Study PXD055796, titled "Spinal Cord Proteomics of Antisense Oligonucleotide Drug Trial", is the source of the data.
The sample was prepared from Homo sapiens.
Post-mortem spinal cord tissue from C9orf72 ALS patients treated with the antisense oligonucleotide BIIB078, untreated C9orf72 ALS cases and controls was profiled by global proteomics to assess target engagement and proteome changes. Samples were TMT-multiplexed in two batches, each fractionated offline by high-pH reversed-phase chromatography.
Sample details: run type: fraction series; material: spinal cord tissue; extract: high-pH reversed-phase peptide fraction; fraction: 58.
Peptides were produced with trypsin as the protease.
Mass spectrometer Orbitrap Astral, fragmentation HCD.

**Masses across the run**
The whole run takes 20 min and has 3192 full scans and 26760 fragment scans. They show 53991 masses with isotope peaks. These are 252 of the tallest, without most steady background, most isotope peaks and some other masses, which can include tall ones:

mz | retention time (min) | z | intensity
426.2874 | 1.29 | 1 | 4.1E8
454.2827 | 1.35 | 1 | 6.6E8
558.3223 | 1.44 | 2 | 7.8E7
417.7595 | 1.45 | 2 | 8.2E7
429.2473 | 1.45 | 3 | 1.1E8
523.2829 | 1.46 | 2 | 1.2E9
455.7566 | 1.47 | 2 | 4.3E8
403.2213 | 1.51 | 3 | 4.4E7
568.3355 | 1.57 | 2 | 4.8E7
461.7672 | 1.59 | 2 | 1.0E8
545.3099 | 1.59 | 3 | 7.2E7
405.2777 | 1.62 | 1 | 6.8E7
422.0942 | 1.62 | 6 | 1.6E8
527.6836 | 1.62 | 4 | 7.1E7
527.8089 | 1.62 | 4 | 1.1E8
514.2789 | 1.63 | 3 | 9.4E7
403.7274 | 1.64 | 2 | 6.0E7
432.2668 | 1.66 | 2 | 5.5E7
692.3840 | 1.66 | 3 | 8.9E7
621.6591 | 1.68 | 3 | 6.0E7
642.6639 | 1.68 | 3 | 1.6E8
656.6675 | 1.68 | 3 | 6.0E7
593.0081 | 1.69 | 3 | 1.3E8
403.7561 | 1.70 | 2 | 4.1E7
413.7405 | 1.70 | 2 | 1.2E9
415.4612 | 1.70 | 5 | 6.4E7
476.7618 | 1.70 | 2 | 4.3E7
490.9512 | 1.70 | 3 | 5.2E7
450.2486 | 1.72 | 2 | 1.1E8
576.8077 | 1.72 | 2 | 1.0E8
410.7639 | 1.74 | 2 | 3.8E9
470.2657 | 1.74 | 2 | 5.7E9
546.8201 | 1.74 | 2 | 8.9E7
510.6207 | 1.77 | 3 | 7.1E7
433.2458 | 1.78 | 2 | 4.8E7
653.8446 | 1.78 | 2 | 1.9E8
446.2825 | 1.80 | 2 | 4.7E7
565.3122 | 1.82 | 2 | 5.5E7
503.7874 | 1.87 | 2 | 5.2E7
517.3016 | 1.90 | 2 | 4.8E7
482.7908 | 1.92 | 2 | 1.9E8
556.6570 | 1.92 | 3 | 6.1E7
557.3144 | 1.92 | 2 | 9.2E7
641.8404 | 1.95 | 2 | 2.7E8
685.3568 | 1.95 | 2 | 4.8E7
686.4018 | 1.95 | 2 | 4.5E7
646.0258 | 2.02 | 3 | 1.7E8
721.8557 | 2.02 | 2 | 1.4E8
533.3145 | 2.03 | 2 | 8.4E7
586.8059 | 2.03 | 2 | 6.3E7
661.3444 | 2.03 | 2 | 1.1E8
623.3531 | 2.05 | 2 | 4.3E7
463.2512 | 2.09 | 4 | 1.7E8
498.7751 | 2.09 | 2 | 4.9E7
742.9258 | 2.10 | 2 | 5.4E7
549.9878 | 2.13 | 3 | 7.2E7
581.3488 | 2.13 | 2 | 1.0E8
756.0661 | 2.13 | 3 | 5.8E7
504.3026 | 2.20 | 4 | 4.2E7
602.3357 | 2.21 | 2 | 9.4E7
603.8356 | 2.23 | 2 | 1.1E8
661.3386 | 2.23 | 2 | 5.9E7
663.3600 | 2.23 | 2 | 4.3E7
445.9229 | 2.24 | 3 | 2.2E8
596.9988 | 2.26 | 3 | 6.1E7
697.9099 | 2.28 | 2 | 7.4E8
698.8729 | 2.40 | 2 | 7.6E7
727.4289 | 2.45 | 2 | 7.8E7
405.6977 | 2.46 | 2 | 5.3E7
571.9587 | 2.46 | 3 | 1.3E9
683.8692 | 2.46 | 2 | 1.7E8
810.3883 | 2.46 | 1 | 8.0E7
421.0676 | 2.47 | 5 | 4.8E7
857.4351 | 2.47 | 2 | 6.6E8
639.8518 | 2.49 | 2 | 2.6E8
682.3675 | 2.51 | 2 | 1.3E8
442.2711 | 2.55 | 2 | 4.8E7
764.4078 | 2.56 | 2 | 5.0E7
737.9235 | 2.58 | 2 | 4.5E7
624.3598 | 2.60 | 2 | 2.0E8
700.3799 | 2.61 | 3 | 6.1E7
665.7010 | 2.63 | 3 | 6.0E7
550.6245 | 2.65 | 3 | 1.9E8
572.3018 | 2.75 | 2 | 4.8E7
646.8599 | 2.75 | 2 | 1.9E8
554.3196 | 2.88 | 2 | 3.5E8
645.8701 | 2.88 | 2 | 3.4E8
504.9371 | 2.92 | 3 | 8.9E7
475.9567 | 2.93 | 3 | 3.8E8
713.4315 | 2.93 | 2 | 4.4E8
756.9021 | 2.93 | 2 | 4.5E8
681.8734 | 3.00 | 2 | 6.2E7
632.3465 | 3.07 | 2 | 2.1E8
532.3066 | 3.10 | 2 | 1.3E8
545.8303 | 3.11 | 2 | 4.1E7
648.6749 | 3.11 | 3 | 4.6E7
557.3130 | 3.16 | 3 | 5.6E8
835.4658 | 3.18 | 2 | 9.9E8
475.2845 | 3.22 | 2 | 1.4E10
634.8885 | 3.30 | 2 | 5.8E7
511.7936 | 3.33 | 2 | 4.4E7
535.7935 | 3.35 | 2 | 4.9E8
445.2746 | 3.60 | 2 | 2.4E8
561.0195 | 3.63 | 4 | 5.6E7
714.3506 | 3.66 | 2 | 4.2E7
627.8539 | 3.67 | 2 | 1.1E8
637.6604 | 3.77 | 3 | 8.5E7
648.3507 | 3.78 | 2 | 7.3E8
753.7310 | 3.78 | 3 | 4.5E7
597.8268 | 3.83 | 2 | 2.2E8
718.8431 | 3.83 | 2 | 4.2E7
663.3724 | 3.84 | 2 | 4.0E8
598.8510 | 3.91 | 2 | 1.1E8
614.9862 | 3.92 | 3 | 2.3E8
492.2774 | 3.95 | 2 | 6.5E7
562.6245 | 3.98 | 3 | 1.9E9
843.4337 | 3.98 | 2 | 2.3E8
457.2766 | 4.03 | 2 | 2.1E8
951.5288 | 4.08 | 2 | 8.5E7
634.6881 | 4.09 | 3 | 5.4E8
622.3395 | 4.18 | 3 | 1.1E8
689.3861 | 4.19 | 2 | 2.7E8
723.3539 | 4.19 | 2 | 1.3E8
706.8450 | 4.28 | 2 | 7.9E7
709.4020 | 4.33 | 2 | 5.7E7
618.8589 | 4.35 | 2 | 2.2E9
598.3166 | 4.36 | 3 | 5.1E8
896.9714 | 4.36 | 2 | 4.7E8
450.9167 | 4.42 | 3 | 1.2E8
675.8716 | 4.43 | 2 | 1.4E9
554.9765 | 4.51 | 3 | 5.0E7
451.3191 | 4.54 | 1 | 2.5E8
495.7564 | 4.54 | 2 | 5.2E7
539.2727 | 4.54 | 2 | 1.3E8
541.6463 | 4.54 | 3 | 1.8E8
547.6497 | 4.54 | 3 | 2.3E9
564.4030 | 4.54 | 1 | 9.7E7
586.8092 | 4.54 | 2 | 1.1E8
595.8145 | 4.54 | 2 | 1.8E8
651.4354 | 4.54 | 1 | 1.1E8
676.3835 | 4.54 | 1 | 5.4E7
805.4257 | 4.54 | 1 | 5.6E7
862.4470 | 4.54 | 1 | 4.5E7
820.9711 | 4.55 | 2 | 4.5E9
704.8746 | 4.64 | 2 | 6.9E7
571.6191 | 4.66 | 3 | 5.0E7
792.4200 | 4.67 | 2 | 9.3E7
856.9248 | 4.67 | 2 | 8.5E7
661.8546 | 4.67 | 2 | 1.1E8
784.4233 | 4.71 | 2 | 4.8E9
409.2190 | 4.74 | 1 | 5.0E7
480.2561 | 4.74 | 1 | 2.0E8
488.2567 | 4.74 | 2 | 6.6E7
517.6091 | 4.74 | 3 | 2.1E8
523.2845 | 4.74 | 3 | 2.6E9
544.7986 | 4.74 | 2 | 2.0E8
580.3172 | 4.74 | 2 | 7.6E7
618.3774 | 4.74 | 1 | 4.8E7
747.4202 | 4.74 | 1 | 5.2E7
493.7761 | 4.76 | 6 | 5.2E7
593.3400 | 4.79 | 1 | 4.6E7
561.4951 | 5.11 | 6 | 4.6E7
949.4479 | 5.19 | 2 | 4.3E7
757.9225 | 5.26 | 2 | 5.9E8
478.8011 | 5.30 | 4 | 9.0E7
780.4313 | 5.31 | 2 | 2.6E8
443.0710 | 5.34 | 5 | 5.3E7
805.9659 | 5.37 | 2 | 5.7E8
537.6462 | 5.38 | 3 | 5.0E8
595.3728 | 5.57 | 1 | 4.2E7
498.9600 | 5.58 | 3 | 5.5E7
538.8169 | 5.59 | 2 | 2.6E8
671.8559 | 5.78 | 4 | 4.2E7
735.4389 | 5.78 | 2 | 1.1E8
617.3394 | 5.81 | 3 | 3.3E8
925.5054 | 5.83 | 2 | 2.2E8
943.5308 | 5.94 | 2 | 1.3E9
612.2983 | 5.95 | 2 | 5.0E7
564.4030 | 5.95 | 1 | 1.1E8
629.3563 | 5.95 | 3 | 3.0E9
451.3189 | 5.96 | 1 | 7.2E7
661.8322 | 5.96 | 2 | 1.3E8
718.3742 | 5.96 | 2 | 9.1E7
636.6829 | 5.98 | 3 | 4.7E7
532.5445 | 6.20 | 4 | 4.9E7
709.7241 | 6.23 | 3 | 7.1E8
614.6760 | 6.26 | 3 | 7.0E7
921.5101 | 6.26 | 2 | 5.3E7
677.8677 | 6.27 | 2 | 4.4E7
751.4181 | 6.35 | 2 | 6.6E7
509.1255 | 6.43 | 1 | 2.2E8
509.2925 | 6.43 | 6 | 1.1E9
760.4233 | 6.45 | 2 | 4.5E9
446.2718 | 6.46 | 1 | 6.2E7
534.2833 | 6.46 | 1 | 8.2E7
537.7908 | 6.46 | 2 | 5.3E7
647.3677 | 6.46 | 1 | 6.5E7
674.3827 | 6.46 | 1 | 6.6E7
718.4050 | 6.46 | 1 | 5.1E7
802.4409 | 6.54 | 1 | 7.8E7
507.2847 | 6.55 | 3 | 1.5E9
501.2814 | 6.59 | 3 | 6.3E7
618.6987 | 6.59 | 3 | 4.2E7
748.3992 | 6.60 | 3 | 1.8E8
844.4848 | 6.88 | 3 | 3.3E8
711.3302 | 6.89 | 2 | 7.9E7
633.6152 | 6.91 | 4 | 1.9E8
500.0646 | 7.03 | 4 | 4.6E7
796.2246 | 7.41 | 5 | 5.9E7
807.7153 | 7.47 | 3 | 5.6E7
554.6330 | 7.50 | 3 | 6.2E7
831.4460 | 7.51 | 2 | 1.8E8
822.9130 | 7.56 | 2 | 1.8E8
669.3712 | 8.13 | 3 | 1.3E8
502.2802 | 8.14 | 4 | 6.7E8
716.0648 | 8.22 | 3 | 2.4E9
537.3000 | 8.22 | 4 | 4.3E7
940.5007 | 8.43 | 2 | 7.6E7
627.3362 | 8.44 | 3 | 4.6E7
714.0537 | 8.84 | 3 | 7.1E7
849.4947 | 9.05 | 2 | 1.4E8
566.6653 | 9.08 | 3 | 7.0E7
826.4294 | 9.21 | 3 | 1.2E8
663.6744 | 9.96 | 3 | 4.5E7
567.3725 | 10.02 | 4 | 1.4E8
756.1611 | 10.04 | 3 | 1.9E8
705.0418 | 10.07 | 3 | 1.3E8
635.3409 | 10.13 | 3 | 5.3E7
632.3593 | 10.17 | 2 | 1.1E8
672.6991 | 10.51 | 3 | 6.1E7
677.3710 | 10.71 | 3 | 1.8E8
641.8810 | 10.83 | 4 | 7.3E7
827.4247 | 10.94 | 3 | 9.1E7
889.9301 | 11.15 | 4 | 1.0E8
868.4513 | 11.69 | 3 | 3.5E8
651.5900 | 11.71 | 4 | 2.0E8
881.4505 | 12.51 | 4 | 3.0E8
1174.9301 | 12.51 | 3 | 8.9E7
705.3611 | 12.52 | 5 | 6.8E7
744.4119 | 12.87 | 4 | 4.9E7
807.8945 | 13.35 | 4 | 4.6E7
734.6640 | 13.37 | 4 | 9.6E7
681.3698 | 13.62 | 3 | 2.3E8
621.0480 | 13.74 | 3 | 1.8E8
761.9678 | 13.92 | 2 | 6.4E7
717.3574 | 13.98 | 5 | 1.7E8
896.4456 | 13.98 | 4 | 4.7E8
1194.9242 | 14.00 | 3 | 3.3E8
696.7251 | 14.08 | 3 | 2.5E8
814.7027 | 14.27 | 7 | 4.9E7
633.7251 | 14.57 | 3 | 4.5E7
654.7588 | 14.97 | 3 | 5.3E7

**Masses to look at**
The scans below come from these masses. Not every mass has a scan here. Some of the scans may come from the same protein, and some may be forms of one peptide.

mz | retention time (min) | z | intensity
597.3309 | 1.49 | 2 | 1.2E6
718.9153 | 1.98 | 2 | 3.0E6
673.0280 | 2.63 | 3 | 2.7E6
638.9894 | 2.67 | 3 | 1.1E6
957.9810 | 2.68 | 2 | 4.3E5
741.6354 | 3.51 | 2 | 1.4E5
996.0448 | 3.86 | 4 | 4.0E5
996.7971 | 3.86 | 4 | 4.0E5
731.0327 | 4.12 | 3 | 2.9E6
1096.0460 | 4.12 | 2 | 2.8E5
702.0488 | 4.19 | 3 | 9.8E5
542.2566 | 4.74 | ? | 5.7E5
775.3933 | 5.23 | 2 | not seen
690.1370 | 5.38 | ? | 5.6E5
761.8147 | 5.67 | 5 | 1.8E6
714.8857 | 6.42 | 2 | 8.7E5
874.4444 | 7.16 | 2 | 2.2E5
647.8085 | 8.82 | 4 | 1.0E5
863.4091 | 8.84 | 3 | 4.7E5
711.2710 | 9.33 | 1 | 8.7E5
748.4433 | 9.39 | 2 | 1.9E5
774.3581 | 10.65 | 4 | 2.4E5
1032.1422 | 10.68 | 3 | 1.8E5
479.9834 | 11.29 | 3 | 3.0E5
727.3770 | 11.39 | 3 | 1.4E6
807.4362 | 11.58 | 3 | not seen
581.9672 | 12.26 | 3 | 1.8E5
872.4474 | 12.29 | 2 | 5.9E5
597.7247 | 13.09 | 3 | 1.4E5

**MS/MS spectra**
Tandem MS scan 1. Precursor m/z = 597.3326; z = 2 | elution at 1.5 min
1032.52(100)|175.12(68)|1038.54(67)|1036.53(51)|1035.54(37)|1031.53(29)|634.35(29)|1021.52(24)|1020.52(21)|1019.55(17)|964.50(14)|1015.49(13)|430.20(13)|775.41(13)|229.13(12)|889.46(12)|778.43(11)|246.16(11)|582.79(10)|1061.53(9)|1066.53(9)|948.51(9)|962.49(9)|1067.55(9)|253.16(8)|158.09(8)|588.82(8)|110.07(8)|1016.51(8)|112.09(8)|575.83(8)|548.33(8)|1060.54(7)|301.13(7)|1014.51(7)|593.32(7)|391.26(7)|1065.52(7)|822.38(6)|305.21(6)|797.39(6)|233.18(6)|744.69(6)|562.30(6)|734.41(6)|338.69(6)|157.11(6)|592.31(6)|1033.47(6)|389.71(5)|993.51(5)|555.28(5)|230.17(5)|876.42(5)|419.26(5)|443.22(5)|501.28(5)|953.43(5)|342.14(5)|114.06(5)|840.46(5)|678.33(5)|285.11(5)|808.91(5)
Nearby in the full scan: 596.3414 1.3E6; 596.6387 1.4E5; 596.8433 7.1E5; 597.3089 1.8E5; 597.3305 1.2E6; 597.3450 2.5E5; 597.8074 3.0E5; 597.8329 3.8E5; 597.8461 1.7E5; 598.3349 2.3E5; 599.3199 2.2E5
Matched peaks:
175.12,y1 +R
246.16,y2 +A
775.41,y7
419.26,b1 +[TMTpro]-N
634.35,b3 +SQ
948.51,b6 +LNS
1019.55,b7 +A
157.11,y1-H2O
158.09,y1-NH3
229.13,y2-NH3
430.20,y4-NH3
391.26,a1
588.82,precursor-NH3^2+
443.22,SQLN internal
112.09,Imm-R-NH3
305.21,intact tag
Interpretation: [TMTpro]-NSQLNSAR [98%]

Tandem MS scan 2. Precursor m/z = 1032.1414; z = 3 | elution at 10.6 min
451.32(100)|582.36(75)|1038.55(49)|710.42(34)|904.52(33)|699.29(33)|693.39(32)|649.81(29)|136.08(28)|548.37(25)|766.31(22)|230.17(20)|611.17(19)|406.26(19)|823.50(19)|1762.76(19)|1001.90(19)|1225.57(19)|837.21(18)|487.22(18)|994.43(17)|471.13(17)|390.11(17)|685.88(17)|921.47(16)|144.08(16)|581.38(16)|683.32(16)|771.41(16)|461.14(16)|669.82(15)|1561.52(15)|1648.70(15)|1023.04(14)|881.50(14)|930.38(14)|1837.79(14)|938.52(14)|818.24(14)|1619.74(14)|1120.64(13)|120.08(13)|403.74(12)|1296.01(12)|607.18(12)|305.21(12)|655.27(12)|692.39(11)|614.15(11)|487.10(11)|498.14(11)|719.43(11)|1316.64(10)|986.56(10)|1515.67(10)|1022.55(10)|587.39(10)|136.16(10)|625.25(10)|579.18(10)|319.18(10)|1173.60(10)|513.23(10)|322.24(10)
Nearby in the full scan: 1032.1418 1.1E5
Matched peaks:
451.32,y1 +K[TMTpro]
582.36,y2 +M
710.42,y3 +Q
823.50,y4 +L
986.56,y5 +Y
406.26,b1 +[TMTpro]-T
1038.55,b6
1316.64,b8 +YD
1648.70,b11 +GC[Carbamidomethyl]D
1762.76,b12 +N
693.39,y3-NH3
403.74,y4-NH3^2+
1515.67,b10-H2O
390.11,C[Carbamidomethyl]DN internal
461.14,NC[Carbamidomethyl]DA internal
120.08,Imm-F
136.08,Imm-Y
305.21,intact tag
Interpretation: [TMTpro]-TIDQFEYDGC[Carbamidomethyl]DNC[Carbamidomethyl]DAYLQMK[TMTpro] [99%]

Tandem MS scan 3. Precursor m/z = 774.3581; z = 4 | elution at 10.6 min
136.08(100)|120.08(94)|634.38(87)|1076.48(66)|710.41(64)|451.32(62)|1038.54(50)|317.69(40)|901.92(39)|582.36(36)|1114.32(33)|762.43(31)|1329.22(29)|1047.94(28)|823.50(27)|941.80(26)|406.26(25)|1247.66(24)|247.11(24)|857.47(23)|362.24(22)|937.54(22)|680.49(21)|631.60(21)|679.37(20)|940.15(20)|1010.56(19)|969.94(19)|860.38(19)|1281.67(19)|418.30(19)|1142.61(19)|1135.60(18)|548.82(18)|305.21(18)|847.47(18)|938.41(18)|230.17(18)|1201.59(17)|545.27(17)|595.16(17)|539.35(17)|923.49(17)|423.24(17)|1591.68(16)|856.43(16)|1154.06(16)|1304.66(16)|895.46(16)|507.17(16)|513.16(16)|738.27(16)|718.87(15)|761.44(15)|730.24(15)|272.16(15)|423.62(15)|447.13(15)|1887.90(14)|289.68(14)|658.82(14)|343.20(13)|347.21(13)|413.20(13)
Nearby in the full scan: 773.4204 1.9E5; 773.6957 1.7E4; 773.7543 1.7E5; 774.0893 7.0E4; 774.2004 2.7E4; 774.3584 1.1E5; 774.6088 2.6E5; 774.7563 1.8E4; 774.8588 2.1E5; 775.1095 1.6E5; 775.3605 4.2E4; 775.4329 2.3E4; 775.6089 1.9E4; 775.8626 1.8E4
The same neutral mass as scan 2, in a different charge state and at about the same time. Recurring here: scan 2's b1, b6, y1, y2, y3 and y4.
Matched peaks:
451.32,y1 +K[TMTpro]
582.36,y2 +M
710.41,y3 +Q
823.50,y4 +L
406.26,b1 +[TMTpro]-T
634.38,b3 +ID
762.43,b4 +Q
1038.54,b6 +FE
1201.59,b7 +Y
447.13,GC[Carbamidomethyl]DN internal
120.08,Imm-F
136.08,Imm-Y
305.21,intact tag
Interpretation: [TMTpro]-TIDQFEYDGC[Carbamidomethyl]DNC[Carbamidomethyl]DAYLQMK[TMTpro] [90%]

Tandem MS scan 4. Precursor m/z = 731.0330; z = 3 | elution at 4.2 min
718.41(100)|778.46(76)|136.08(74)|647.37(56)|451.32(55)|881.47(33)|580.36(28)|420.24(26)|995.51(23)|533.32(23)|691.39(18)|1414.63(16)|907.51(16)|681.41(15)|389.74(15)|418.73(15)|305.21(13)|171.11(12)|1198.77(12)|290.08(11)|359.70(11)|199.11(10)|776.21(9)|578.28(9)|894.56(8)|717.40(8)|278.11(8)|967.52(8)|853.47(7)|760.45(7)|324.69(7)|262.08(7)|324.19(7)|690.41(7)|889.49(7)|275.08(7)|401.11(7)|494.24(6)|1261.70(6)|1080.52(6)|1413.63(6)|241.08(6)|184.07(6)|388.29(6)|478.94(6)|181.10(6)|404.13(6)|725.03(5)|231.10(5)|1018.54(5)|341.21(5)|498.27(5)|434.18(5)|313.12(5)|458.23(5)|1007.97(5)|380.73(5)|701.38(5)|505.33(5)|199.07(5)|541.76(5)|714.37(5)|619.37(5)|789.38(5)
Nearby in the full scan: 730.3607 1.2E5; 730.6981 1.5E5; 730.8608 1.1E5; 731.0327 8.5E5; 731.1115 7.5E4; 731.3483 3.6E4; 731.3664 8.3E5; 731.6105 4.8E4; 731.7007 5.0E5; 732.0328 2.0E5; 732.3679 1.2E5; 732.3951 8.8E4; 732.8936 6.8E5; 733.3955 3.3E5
Matched peaks:
451.32,y1 +K[TMTpro]
580.36,y2 +E
681.41,y3 +T
341.21,y3^2+
778.46,y4 +P
389.74,y4^2+
907.51,y5 +E
420.24,b1 +[TMTpro]-D
533.32,b2 +I
647.37,b3 +N
718.41,b4 +A
881.47,b5 +Y
995.51,b6 +N
1413.63,b9 +C[Carbamidomethyl]EE
760.45,y4-H2O
380.73,y4-H2O^2+
889.49,y5-H2O
1018.54,y6-H2O
701.38,b4-NH3
505.33,a2
619.37,a3
690.41,a4
853.47,a5
967.52,a6
725.03,precursor-H2O^3+
171.11,PT-CO internal
181.10,PT-H2O internal
199.11,PT internal
231.10,TE internal
262.08,C[Carbamidomethyl]E-CO internal
275.08,NC[Carbamidomethyl] internal
278.11,YN internal
290.08,C[Carbamidomethyl]E internal
404.13,NC[Carbamidomethyl]E internal
136.08,Imm-Y
305.21,intact tag
Interpretation: [TMTpro]-DINAYNC[Carbamidomethyl]EEPTEK[TMTpro] [99%]

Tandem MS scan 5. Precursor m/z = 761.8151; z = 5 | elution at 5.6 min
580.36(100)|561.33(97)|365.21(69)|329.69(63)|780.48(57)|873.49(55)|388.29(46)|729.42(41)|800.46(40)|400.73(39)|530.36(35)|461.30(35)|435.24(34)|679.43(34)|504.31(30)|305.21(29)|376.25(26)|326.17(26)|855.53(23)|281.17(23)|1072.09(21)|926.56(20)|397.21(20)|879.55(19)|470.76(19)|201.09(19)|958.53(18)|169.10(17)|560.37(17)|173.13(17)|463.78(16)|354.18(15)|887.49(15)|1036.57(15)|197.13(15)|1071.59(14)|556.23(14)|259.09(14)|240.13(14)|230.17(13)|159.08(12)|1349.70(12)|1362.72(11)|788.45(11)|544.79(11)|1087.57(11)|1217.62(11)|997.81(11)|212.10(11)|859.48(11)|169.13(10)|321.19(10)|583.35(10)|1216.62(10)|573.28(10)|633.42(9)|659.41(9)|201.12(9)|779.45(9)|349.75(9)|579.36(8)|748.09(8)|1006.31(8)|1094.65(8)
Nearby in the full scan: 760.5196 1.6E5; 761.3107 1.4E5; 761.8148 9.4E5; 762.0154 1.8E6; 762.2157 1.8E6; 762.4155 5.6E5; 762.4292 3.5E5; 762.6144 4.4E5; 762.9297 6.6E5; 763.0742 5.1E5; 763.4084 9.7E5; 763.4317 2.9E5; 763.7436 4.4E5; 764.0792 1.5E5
Matched peaks:
580.36,y2 +K[TMTpro]E
679.43,y3 +V
780.48,y4 +T
879.55,y5 +V
376.25,b1 +[TMTpro]-A
504.31,b2 +Q
561.33,b3 +G
729.42,b5 +PA
800.46,b6 +A
887.49,b7 +S
958.53,b8 +A
1087.57,b9 +E
1216.62,b10 +E
873.49,b12^2+ +PK[TMTpro]
1071.59,b16^2+
240.13,PAA internal
326.17,PVE internal
354.18,QGPA internal
397.21,PVEA internal
556.23,PAANSD internal
633.42,TVK[TMTpro] internal
659.41,EPK[TMTpro] internal
788.45,EEPK[TMTpro] internal
855.53,PK[TMTpro]PVE internal
926.56,PK[TMTpro]PVEA internal
305.21,intact tag
1072.09,b16^2+ iso1
1217.62,b10 iso1
Interpretation: [TMTpro]-AQGPAASAEEPK[TMTpro]PVEAPAANSDQTVTVK[TMTpro]E [99%]

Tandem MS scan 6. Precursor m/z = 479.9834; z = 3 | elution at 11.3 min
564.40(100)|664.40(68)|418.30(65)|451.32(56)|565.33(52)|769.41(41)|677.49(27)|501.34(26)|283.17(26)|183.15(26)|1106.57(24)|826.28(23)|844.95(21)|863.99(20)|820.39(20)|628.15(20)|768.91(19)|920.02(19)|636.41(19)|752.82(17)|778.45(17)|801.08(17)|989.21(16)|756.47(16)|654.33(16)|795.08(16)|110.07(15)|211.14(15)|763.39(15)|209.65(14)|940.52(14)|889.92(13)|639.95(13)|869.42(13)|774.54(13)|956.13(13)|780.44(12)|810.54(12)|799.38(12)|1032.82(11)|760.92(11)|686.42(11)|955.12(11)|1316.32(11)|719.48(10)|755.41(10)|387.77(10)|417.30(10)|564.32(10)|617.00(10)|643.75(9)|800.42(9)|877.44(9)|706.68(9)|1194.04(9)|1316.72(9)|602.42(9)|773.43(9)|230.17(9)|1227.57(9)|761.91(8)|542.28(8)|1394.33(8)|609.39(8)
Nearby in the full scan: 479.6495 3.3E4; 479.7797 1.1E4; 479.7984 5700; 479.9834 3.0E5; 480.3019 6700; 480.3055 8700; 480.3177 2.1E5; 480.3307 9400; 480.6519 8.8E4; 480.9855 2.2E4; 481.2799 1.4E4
Matched peaks:
451.32,y1 +K[TMTpro]
564.40,y2 +L
677.49,y3 +L
774.54,y4 +P
387.77,y4^2+
418.30,b1 +[TMTpro]-L
565.33,b2 +M[Oxidation]
664.40,b3 +V
501.34,b2-CH4SO
810.54,b5-CH4SO
636.41,a3
Interpretation: [TMTpro]-LM[Oxidation]VPLLK[TMTpro] [99%]

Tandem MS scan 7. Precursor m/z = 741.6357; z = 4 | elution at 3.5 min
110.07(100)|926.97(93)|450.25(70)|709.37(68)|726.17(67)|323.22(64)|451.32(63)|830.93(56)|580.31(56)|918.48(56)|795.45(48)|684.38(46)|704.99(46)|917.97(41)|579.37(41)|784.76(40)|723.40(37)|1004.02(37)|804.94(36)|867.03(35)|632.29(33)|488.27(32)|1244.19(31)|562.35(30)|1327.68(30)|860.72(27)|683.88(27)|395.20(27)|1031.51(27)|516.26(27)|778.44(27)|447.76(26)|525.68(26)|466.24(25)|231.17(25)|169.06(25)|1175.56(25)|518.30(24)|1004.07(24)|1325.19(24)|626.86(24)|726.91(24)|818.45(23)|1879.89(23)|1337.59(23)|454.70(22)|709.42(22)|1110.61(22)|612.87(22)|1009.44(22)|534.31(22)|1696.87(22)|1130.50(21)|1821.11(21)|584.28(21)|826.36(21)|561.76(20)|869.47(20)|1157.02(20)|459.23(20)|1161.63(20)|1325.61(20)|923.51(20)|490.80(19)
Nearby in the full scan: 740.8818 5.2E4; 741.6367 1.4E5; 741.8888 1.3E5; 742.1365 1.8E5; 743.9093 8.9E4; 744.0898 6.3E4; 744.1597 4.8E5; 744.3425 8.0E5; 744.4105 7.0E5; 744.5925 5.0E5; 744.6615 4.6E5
Matched peaks:
451.32,y1 +K[TMTpro]
579.37,y2 +Q
795.45,y4 +SE
923.51,y5 +Q
490.80,b3^2+ +[TMTpro]-QK[TMTpro]N[Deamidated]
534.31,b4^2+ +S
683.88,b7^2+ +GQN
804.94,b9^2+ +LE
869.47,b10^2+ +E
926.97,b11^2+ +D
562.35,y2-NH3
917.97,b11-H2O^2+
918.48,b11-H2O^2+ iso1
Interpretation: [TMTpro]-QK[TMTpro]N[Deamidated]SGQNLEEDMGQSEQK[TMTpro] [70%]; or [TMTpro]-Q[Deamidated]K[TMTpro]NSGQNLEEDMGQSEQK[TMTpro] [25%]

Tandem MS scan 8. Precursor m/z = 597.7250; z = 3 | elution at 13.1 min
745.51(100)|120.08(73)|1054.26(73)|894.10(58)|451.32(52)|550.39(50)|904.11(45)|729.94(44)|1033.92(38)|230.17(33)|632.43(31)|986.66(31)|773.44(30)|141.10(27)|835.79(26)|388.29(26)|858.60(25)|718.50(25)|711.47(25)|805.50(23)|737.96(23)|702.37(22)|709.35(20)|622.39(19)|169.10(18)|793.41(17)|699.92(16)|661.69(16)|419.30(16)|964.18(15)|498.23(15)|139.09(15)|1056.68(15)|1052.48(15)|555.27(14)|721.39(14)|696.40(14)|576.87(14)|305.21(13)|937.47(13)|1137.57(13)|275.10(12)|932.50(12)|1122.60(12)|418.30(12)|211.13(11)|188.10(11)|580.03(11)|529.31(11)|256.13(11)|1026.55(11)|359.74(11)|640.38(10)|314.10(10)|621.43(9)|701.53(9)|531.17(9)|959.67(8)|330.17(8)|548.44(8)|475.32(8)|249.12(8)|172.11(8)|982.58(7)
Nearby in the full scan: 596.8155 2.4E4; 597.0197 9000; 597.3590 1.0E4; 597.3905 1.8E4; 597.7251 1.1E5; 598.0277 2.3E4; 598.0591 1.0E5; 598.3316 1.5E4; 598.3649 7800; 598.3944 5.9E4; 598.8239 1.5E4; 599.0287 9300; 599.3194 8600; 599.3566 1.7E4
Matched peaks:
451.32,y1 +K[TMTpro]
550.39,y2 +V
621.43,y3 +A
359.74,y4^2+ +P
805.50,y5 +S
418.30,b1 +[TMTpro]-I
632.43,b3 +TL
745.51,b4 +L
858.60,b5 +L
986.66,b6 +Q
1056.68,b7-NH3
256.13,SPA internal
305.21,intact tag
Interpretation: [TMTpro]-ITLLLQSPAVK[TMTpro] [99%]

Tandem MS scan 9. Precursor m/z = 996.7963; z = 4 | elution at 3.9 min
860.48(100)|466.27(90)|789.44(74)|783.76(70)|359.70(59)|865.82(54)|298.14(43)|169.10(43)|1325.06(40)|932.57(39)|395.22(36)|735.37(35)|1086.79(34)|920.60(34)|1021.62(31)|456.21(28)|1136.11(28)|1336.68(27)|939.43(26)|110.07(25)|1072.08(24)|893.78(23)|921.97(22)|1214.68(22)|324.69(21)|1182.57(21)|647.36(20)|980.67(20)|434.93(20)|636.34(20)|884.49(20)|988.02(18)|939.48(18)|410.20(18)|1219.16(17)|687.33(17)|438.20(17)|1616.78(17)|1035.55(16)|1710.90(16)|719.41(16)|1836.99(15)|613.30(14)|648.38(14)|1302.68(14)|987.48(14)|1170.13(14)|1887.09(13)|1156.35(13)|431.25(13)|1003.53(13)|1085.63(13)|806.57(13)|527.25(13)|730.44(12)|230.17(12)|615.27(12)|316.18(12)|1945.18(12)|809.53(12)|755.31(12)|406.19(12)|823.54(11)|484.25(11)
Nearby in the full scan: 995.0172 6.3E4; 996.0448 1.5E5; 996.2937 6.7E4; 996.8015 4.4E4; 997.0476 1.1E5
Matched peaks:
980.67,y3 +PK[TMTpro]K[TMTpro]
1085.63,y11^2+
865.82,y16^3+
647.36,b4
789.44,b6 +AA
860.48,b7 +A
Interpretation: [TMTpro]-AAEAAAAPAESAAPAAGEEPSK[TMTpro]EEGEPK[TMTpro]K[TMTpro] at M+3 [60%]

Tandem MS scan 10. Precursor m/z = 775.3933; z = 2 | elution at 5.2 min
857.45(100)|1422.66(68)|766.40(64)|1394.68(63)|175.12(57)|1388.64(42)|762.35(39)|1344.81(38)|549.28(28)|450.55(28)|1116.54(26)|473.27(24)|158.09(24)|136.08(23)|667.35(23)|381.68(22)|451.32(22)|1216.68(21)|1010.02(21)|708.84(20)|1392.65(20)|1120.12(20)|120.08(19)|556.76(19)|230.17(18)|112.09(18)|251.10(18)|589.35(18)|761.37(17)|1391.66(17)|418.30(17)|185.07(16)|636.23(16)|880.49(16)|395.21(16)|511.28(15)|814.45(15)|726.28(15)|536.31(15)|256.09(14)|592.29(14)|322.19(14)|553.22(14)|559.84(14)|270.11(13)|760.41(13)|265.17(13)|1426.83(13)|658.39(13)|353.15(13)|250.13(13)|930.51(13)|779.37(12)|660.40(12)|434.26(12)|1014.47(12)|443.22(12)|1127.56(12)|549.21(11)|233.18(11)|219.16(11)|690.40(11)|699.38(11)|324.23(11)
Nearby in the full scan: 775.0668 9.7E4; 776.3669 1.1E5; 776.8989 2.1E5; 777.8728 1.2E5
Matched peaks:
175.12,y1 +R
322.19,y2 +F
536.31,y4 +IT
857.45,y7 +SYA
1116.54,y10 +GSD
434.26,b1 +[TMTpro]-E
1014.47,b7
1127.56,b8 +I
158.09,y1-NH3
589.35,y5-H2O
473.27,b2-H2O
762.35,b5-H2O
766.40,precursor-H2O^2+
112.09,Imm-R-NH3
120.08,Imm-F
136.08,Imm-Y
Interpretation: [TMTpro]-EGSDSYAITFR [99%]

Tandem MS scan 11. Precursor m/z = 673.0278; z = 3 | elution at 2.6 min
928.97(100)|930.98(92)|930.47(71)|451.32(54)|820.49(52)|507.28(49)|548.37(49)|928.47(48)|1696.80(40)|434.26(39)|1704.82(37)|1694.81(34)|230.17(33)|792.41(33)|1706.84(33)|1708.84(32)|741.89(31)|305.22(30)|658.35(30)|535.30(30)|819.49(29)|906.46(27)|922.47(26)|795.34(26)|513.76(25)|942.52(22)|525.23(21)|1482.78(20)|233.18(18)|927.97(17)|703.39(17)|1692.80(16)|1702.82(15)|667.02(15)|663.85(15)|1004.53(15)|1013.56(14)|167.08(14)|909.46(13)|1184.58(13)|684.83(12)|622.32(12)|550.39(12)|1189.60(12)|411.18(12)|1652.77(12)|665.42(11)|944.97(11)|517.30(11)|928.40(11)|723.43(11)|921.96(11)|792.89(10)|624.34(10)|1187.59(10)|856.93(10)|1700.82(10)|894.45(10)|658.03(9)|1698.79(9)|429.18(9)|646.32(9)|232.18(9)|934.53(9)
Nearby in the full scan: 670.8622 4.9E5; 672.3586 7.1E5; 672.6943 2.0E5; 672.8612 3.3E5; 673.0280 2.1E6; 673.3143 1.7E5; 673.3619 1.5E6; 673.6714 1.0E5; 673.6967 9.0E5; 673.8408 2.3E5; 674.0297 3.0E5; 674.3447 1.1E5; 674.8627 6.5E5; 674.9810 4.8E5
Matched peaks: no ion series assigned
Interpretation: no peptide assigned

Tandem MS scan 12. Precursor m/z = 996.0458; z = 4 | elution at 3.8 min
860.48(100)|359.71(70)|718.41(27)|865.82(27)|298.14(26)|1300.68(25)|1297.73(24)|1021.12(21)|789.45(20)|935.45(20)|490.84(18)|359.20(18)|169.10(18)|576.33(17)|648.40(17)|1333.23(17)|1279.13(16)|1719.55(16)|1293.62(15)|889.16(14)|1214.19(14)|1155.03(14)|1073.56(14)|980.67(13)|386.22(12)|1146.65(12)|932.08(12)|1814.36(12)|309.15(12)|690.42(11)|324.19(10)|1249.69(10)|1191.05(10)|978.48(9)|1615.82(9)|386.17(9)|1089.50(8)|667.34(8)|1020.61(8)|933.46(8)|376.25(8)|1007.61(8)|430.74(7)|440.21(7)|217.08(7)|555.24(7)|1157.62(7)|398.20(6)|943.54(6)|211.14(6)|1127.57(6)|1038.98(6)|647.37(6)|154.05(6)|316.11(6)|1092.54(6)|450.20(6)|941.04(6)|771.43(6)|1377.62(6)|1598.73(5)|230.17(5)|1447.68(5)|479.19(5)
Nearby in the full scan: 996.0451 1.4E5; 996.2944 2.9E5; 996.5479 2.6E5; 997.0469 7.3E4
Matched peaks:
980.67,y3 +PK[TMTpro]K[TMTpro]
490.84,y3^2+
648.40,y6^2+ +EGE
1021.12,y10^2+
1214.19,y14^2+
1249.69,y15^2+ +A
865.82,y16^3+ +P
376.25,b1 +[TMTpro]-A
576.33,b3 +AE
647.37,b4 +A
718.41,b5 +A
789.45,b6 +A
860.48,b7 +A
1157.62,b10 +PAE
771.43,b6-H2O
690.42,a5
298.14,PAE internal
555.24,PAAGEE internal
Interpretation: [TMTpro]-AAEAAAAPAESAAPAAGEEPSK[TMTpro]EEGEPK[TMTpro]K[TMTpro] [90%]

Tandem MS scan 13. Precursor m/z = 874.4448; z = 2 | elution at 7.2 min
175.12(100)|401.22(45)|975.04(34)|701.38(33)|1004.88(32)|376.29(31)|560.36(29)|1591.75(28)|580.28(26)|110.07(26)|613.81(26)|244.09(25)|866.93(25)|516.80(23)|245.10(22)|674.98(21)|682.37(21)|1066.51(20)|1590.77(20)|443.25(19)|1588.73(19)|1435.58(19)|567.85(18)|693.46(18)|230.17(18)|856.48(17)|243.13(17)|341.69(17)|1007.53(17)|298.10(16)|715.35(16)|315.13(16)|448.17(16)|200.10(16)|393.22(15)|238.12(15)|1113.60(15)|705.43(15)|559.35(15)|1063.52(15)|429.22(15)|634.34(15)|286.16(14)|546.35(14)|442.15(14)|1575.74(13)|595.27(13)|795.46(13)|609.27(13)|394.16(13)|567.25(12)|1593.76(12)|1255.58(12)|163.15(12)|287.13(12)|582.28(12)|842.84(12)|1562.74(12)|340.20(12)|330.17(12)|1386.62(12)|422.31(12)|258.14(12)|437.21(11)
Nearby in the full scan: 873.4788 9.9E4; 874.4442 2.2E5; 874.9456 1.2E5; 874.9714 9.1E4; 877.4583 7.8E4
Matched peaks:
175.12,y1 +R
393.22,y3 +FA
1066.51,y9
682.37,b3 +[TMTpro]-VYD
795.46,b4 +I
376.29,a1
Interpretation: [TMTpro]-VYDITNEESFAR [50%]

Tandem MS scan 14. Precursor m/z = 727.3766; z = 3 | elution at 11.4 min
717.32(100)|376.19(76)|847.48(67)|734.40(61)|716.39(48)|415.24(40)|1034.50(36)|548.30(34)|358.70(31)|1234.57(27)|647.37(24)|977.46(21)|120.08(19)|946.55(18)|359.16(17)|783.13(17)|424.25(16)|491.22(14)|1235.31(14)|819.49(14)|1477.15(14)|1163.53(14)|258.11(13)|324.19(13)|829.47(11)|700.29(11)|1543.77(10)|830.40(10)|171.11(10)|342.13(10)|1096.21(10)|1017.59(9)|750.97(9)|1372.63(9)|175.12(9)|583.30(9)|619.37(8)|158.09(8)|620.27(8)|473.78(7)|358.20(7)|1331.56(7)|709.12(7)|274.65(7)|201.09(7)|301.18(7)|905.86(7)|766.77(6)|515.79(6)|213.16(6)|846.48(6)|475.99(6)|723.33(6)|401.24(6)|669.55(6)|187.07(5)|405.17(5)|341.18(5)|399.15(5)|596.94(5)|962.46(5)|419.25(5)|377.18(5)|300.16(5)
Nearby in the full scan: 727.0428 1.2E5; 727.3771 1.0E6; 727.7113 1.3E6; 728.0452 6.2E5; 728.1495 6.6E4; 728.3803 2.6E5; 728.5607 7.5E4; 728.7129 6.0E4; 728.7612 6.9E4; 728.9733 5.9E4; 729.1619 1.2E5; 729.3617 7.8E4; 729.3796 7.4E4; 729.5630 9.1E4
Matched peaks:
175.12,y1 +R
376.19,y4 +GSG
491.22,y5 +D
620.27,y6 +E
717.32,y7 +P
359.16,y7^2+
830.40,y8 +L
977.46,y9 +F
1163.53,y11 +EG
1234.57,y12 +A
419.25,b1 +[TMTpro]-N
548.30,b2 +E
647.37,b3 +V
734.40,b4 +S
847.48,b5 +L
946.55,b6 +V
1017.59,b7 +A
158.09,y1-NH3
700.29,y7-NH3
716.39,b4-H2O
829.47,b5-H2O
619.37,a3
819.49,a5
171.11,VA internal
201.09,AE internal
213.16,LV internal
258.11,AEG internal
342.13,PED internal
399.15,PEDG internal
405.17,AEGF internal
120.08,Imm-F
Interpretation: [TMTpro]-NEVSLVAEGFLPEDGSGR [99%]

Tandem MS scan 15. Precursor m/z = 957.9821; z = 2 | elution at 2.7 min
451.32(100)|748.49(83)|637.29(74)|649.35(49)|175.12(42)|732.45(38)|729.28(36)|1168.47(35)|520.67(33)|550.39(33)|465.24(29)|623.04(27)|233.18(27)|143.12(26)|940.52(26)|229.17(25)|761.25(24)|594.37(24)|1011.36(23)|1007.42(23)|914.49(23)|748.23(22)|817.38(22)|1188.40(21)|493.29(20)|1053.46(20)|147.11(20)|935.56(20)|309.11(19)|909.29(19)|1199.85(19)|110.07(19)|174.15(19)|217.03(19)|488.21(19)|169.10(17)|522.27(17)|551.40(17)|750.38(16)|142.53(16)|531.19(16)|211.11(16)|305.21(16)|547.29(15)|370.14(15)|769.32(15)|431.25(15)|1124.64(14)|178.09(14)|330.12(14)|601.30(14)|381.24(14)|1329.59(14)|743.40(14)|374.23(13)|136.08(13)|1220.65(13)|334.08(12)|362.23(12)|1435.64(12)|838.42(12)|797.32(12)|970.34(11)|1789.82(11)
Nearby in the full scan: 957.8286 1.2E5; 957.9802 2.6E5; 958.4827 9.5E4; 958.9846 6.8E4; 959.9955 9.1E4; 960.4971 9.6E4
Matched peaks:
451.32,y1 +K[TMTpro]
550.39,y2 +V
748.49,y4 +PT
465.24,b1 +[TMTpro]-C[Carbamidomethyl]
522.27,b2 +G
637.29,b3 +D
797.32,b4 +C[Carbamidomethyl]
769.32,a4
305.21,intact tag
Interpretation: [TMTpro]-C[Carbamidomethyl]GDC[Carbamidomethyl]PSADPTVK[TMTpro] [99%]

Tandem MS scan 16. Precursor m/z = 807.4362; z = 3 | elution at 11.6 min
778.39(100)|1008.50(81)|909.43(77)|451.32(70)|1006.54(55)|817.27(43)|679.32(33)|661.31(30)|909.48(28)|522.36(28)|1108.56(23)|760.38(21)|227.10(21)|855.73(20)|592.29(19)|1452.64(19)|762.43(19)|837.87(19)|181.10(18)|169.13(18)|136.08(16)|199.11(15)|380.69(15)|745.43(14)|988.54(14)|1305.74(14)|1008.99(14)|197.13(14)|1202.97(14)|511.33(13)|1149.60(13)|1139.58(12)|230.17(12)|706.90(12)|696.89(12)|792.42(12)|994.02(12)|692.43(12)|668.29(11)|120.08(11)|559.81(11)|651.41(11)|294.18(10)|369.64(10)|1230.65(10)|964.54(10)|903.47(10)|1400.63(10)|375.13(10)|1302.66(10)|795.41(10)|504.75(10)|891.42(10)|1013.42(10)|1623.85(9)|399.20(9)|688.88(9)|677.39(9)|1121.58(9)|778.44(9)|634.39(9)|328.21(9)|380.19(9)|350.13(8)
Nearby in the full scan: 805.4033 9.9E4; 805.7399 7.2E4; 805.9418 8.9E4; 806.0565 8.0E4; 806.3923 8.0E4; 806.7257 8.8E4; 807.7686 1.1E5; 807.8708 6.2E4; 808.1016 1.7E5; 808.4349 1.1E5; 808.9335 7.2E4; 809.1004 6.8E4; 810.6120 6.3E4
Matched peaks: no ion series assigned
Interpretation: unassigned

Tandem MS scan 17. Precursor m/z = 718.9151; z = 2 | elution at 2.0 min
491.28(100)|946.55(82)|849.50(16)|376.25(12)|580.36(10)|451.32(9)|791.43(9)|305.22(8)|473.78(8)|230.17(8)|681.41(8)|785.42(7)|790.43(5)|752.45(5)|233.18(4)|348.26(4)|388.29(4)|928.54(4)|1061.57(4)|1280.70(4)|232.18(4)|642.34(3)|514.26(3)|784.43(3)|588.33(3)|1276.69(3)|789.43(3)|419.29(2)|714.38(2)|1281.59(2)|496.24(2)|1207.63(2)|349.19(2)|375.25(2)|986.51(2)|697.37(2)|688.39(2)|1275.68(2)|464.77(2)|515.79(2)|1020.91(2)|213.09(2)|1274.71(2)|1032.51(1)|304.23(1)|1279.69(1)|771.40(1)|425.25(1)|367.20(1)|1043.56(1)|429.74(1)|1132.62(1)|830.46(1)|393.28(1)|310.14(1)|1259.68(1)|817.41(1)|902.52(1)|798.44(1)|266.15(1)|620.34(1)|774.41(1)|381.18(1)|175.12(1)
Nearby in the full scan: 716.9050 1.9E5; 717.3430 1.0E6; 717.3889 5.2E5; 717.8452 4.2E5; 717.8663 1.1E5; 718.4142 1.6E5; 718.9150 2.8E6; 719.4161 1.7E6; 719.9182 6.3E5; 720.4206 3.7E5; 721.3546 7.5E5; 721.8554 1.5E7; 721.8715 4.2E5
Matched peaks:
451.32,y1 +K[TMTpro]
580.36,y2 +E
681.41,y3 +T
752.45,y4 +A
849.50,y5 +P
425.25,y5^2+
946.55,y6 +P
473.78,y6^2+
1061.57,y7 +D
376.25,b1 +[TMTpro]-A
491.28,b2 +D
588.33,b3 +P
986.51,b7
928.54,y6-H2O
464.77,y6-H2O^2+
1043.56,y7-H2O
348.26,a1
213.09,DP internal
266.15,PPA internal
310.14,DPP internal
367.20,PPAT internal
381.18,DPPA internal
496.24,PPATE internal
305.22,intact tag
Interpretation: [TMTpro]-ADPPATEK[TMTpro] [99%]

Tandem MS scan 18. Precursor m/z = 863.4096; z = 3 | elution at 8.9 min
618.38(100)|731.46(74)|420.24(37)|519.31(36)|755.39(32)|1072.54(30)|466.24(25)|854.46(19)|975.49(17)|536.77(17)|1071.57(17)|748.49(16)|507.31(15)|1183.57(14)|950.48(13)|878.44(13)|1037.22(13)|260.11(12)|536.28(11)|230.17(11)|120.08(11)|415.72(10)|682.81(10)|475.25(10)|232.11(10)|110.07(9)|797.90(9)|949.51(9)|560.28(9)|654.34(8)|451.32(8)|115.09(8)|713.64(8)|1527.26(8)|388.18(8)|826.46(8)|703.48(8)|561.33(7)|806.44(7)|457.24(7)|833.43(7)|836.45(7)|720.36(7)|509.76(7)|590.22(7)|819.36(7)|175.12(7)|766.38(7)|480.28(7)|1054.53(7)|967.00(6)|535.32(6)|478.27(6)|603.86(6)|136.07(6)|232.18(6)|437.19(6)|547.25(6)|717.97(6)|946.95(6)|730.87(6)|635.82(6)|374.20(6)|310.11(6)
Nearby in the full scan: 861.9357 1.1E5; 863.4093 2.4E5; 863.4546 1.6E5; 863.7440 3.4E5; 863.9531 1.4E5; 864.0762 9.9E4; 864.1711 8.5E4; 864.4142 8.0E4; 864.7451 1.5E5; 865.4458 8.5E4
Matched peaks:
175.12,y1 +R
561.33,y5
878.44,y8 +AMN[Deamidated]
975.49,y9 +P
1072.54,y10 +P
536.77,y10^2+
654.34,b3 +[TMTpro]-EGY
755.39,b4 +T
854.46,b5 +V
1054.53,y10-H2O
1183.57,y11-NH3
836.45,b5-H2O
826.46,a5
136.07,Imm-Y
Interpretation: [TMTpro]-EGYTVC[Carbamidomethyl]VDC[Carbamidomethyl]QPPAMN[Deamidated]SVSLR [85%]

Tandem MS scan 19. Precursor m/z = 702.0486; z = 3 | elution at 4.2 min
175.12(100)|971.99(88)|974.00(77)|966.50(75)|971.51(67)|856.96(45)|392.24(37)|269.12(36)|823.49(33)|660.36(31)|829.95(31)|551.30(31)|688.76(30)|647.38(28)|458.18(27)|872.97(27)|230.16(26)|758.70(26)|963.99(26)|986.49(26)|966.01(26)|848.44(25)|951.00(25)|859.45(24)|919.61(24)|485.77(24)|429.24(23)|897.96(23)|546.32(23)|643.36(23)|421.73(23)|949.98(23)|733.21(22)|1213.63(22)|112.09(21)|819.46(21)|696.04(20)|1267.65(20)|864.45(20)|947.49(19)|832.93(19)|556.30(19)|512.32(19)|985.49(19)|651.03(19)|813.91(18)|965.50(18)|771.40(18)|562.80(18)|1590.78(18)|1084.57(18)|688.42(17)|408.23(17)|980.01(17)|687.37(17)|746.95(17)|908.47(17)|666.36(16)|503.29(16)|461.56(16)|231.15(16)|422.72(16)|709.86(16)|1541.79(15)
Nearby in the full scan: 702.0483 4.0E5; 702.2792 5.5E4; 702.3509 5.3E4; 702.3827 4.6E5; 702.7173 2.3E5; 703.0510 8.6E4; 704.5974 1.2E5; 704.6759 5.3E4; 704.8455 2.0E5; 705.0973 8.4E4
Matched peaks:
175.12,y1 +R
503.29,y5
551.30,y10^2+
666.36,y12^2+ +TE
856.96,y16^2+
392.24,b1 +[TMTpro]-S
546.32,b3 +PG
660.36,b4 +N
829.95,b13^2+
965.50,b16^2+ +SLA
429.24,y4-NH3
1084.57,y10-NH3
1213.63,y11-NH3
1541.79,y14-NH3
771.40,y14-NH3^2+
848.44,y16-NH3^2+
986.49,b7-NH3
864.45,b14-H2O^2+
696.04,precursor-H2O^3+
269.12,PGN internal
112.09,Imm-R-NH3
966.01,b16^2+ iso1
Interpretation: [TMTpro]-SPGNLTEREELAGSLAR [99%]

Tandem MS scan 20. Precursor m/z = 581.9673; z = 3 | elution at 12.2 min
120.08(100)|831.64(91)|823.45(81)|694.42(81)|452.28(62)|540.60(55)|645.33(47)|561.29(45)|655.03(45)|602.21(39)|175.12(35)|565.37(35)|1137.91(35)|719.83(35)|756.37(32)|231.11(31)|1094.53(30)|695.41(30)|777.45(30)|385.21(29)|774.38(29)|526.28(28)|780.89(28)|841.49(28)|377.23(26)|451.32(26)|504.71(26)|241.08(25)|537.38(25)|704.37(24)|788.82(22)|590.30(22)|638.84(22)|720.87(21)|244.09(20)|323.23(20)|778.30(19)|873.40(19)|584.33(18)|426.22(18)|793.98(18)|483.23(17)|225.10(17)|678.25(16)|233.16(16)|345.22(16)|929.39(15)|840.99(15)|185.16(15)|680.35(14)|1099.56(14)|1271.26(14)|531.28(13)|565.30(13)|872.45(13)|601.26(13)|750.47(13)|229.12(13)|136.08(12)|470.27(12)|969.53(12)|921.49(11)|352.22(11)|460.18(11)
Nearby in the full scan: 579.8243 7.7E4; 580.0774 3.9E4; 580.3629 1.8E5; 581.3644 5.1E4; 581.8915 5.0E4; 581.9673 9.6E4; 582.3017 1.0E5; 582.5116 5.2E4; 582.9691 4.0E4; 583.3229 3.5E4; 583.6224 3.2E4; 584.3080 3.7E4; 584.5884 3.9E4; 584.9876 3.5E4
Matched peaks:
175.12,y1 +R
531.28,y4 +NLE
645.33,y5 +N
774.38,y6 +E
452.28,b1 +[TMTpro]-F
565.37,b2 +L
694.42,b3 +E
823.45,b4 +E
1099.56,b6 +FE
756.37,y6-H2O
537.38,a2
872.45,precursor^2+
120.08,Imm-F
Interpretation: [TMTpro]-FLEEFENNLER [99%]

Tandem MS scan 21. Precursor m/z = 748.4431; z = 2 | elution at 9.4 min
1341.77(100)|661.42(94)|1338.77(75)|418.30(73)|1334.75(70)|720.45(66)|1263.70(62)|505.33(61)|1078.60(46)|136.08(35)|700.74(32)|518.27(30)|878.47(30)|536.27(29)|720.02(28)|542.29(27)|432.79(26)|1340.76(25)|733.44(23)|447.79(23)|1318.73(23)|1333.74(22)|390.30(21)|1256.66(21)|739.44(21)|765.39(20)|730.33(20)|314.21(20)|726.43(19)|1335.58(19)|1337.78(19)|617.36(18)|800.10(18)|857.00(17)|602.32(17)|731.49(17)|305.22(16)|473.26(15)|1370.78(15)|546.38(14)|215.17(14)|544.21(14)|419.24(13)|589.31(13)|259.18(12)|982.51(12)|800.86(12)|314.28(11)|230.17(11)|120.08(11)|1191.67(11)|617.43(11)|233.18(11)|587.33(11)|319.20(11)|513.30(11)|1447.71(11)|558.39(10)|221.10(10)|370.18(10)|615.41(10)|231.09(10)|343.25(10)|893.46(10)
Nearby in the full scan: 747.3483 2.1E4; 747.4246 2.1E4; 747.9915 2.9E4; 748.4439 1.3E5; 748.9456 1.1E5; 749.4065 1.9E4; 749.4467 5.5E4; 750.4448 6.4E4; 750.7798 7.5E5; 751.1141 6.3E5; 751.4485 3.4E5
Matched peaks:
602.32,y6
765.39,y7 +Y
878.47,y8 +L
1078.60,y10 +SI
418.30,b1 +[TMTpro]-L
505.33,b2 +S
731.49,b4 +IL
390.30,a1
739.44,precursor-H2O^2+
136.08,Imm-Y
Interpretation: [TMTpro]-LSILYPATTGR [99%]

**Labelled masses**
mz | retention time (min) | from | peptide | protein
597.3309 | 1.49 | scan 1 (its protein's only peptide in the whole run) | [TMTpro]-NSQLNSAR | SH3GLB1 (rests on one peptide)
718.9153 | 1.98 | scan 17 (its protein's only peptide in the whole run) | [TMTpro]-ADPPATEK[TMTpro] | GRPEL1 (rests on one peptide)
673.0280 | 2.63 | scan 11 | unknown | -
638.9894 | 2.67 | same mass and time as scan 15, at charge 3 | [TMTpro]-C[Carbamidomethyl]GDC[Carbamidomethyl]PSADPTVK[TMTpro] | ELP1
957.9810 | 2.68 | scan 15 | [TMTpro]-C[Carbamidomethyl]GDC[Carbamidomethyl]PSADPTVK[TMTpro] | ELP1
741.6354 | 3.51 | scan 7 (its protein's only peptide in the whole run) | [TMTpro]-QK[TMTpro]N[Deamidated]SGQNLEEDMGQSEQK[TMTpro] (site uncertain) | GRPEL1 (rests on one peptide)
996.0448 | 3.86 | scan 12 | [TMTpro]-AAEAAAAPAESAAPAAGEEPSK[TMTpro]EEGEPK[TMTpro]K[TMTpro] | BASP1
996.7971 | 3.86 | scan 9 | [TMTpro]-AAEAAAAPAESAAPAAGEEPSK[TMTpro]EEGEPK[TMTpro]K[TMTpro] at M+3 (uncertain) | BASP1, if the peptide is right
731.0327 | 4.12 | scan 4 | [TMTpro]-DINAYNC[Carbamidomethyl]EEPTEK[TMTpro] | PRDX6
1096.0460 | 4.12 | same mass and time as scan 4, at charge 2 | [TMTpro]-DINAYNC[Carbamidomethyl]EEPTEK[TMTpro] | PRDX6
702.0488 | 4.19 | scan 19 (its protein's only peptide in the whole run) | [TMTpro]-SPGNLTEREELAGSLAR | SHARPIN (rests on one peptide)
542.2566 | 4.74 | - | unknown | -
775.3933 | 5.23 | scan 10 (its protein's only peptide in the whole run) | [TMTpro]-EGSDSYAITFR | PLCG2 (rests on one peptide)
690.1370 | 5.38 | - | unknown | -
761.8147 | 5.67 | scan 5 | [TMTpro]-AQGPAASAEEPK[TMTpro]PVEAPAANSDQTVTVK[TMTpro]E | BASP1
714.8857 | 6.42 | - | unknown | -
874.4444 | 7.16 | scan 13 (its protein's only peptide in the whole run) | [TMTpro]-VYDITNEESFAR (uncertain) | RAB5A, if the peptide is right (rests on one peptide)
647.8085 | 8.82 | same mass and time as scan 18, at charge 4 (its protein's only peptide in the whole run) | [TMTpro]-EGYTVC[Carbamidomethyl]VDC[Carbamidomethyl]QPPAMN[Deamidated]SVSLR | SBSPON (rests on one peptide)
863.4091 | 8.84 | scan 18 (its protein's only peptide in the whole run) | [TMTpro]-EGYTVC[Carbamidomethyl]VDC[Carbamidomethyl]QPPAMN[Deamidated]SVSLR | SBSPON (rests on one peptide)
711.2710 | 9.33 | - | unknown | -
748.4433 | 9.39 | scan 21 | [TMTpro]-LSILYPATTGR | PRDX6
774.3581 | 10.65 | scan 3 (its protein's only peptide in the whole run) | [TMTpro]-TIDQFEYDGC[Carbamidomethyl]DNC[Carbamidomethyl]DAYLQMK[TMTpro] | SUPT4H1 (rests on one peptide)
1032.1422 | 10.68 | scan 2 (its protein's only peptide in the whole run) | [TMTpro]-TIDQFEYDGC[Carbamidomethyl]DNC[Carbamidomethyl]DAYLQMK[TMTpro] | SUPT4H1 (rests on one peptide)
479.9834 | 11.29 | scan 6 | [TMTpro]-LM[Oxidation]VPLLK[TMTpro] | IPO5 (or a close relative)
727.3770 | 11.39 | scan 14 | [TMTpro]-NEVSLVAEGFLPEDGSGR | ELP1
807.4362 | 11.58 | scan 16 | unknown | -
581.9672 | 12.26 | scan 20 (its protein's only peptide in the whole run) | [TMTpro]-FLEEFENNLER | RAPGEF2 (rests on one peptide)
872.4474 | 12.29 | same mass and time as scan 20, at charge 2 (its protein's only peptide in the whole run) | [TMTpro]-FLEEFENNLER | RAPGEF2 (rests on one peptide)
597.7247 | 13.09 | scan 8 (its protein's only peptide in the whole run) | [TMTpro]-ITLLLQSPAVK[TMTpro] | HECW1 (rests on one peptide)

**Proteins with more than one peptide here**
- Scans 4 and 21: 2 peptides of Peroxiredoxin-6 (PRDX6, P30041). These scans cover residues 85-97 and 145-155 of its 224 residues.
- Scans 5 and 12: 2 peptides of Brain acid soluble protein 1 (BASP1, P80723). These scans cover residues 122-150 and 199-227 of its 227 residues. Scan 9 may belong here too.
- Scans 7 and 17: 2 peptides of GrpE protein homolog 1, mitochondrial (GRPEL1, Q9HAV7). These scans cover residues 33-58 of its 217 residues.
- Scans 14 and 15: 2 peptides of Elongator complex protein 1 (ELP1, O95163). These scans cover residues 53-70 and 453-464 of its 1332 residues.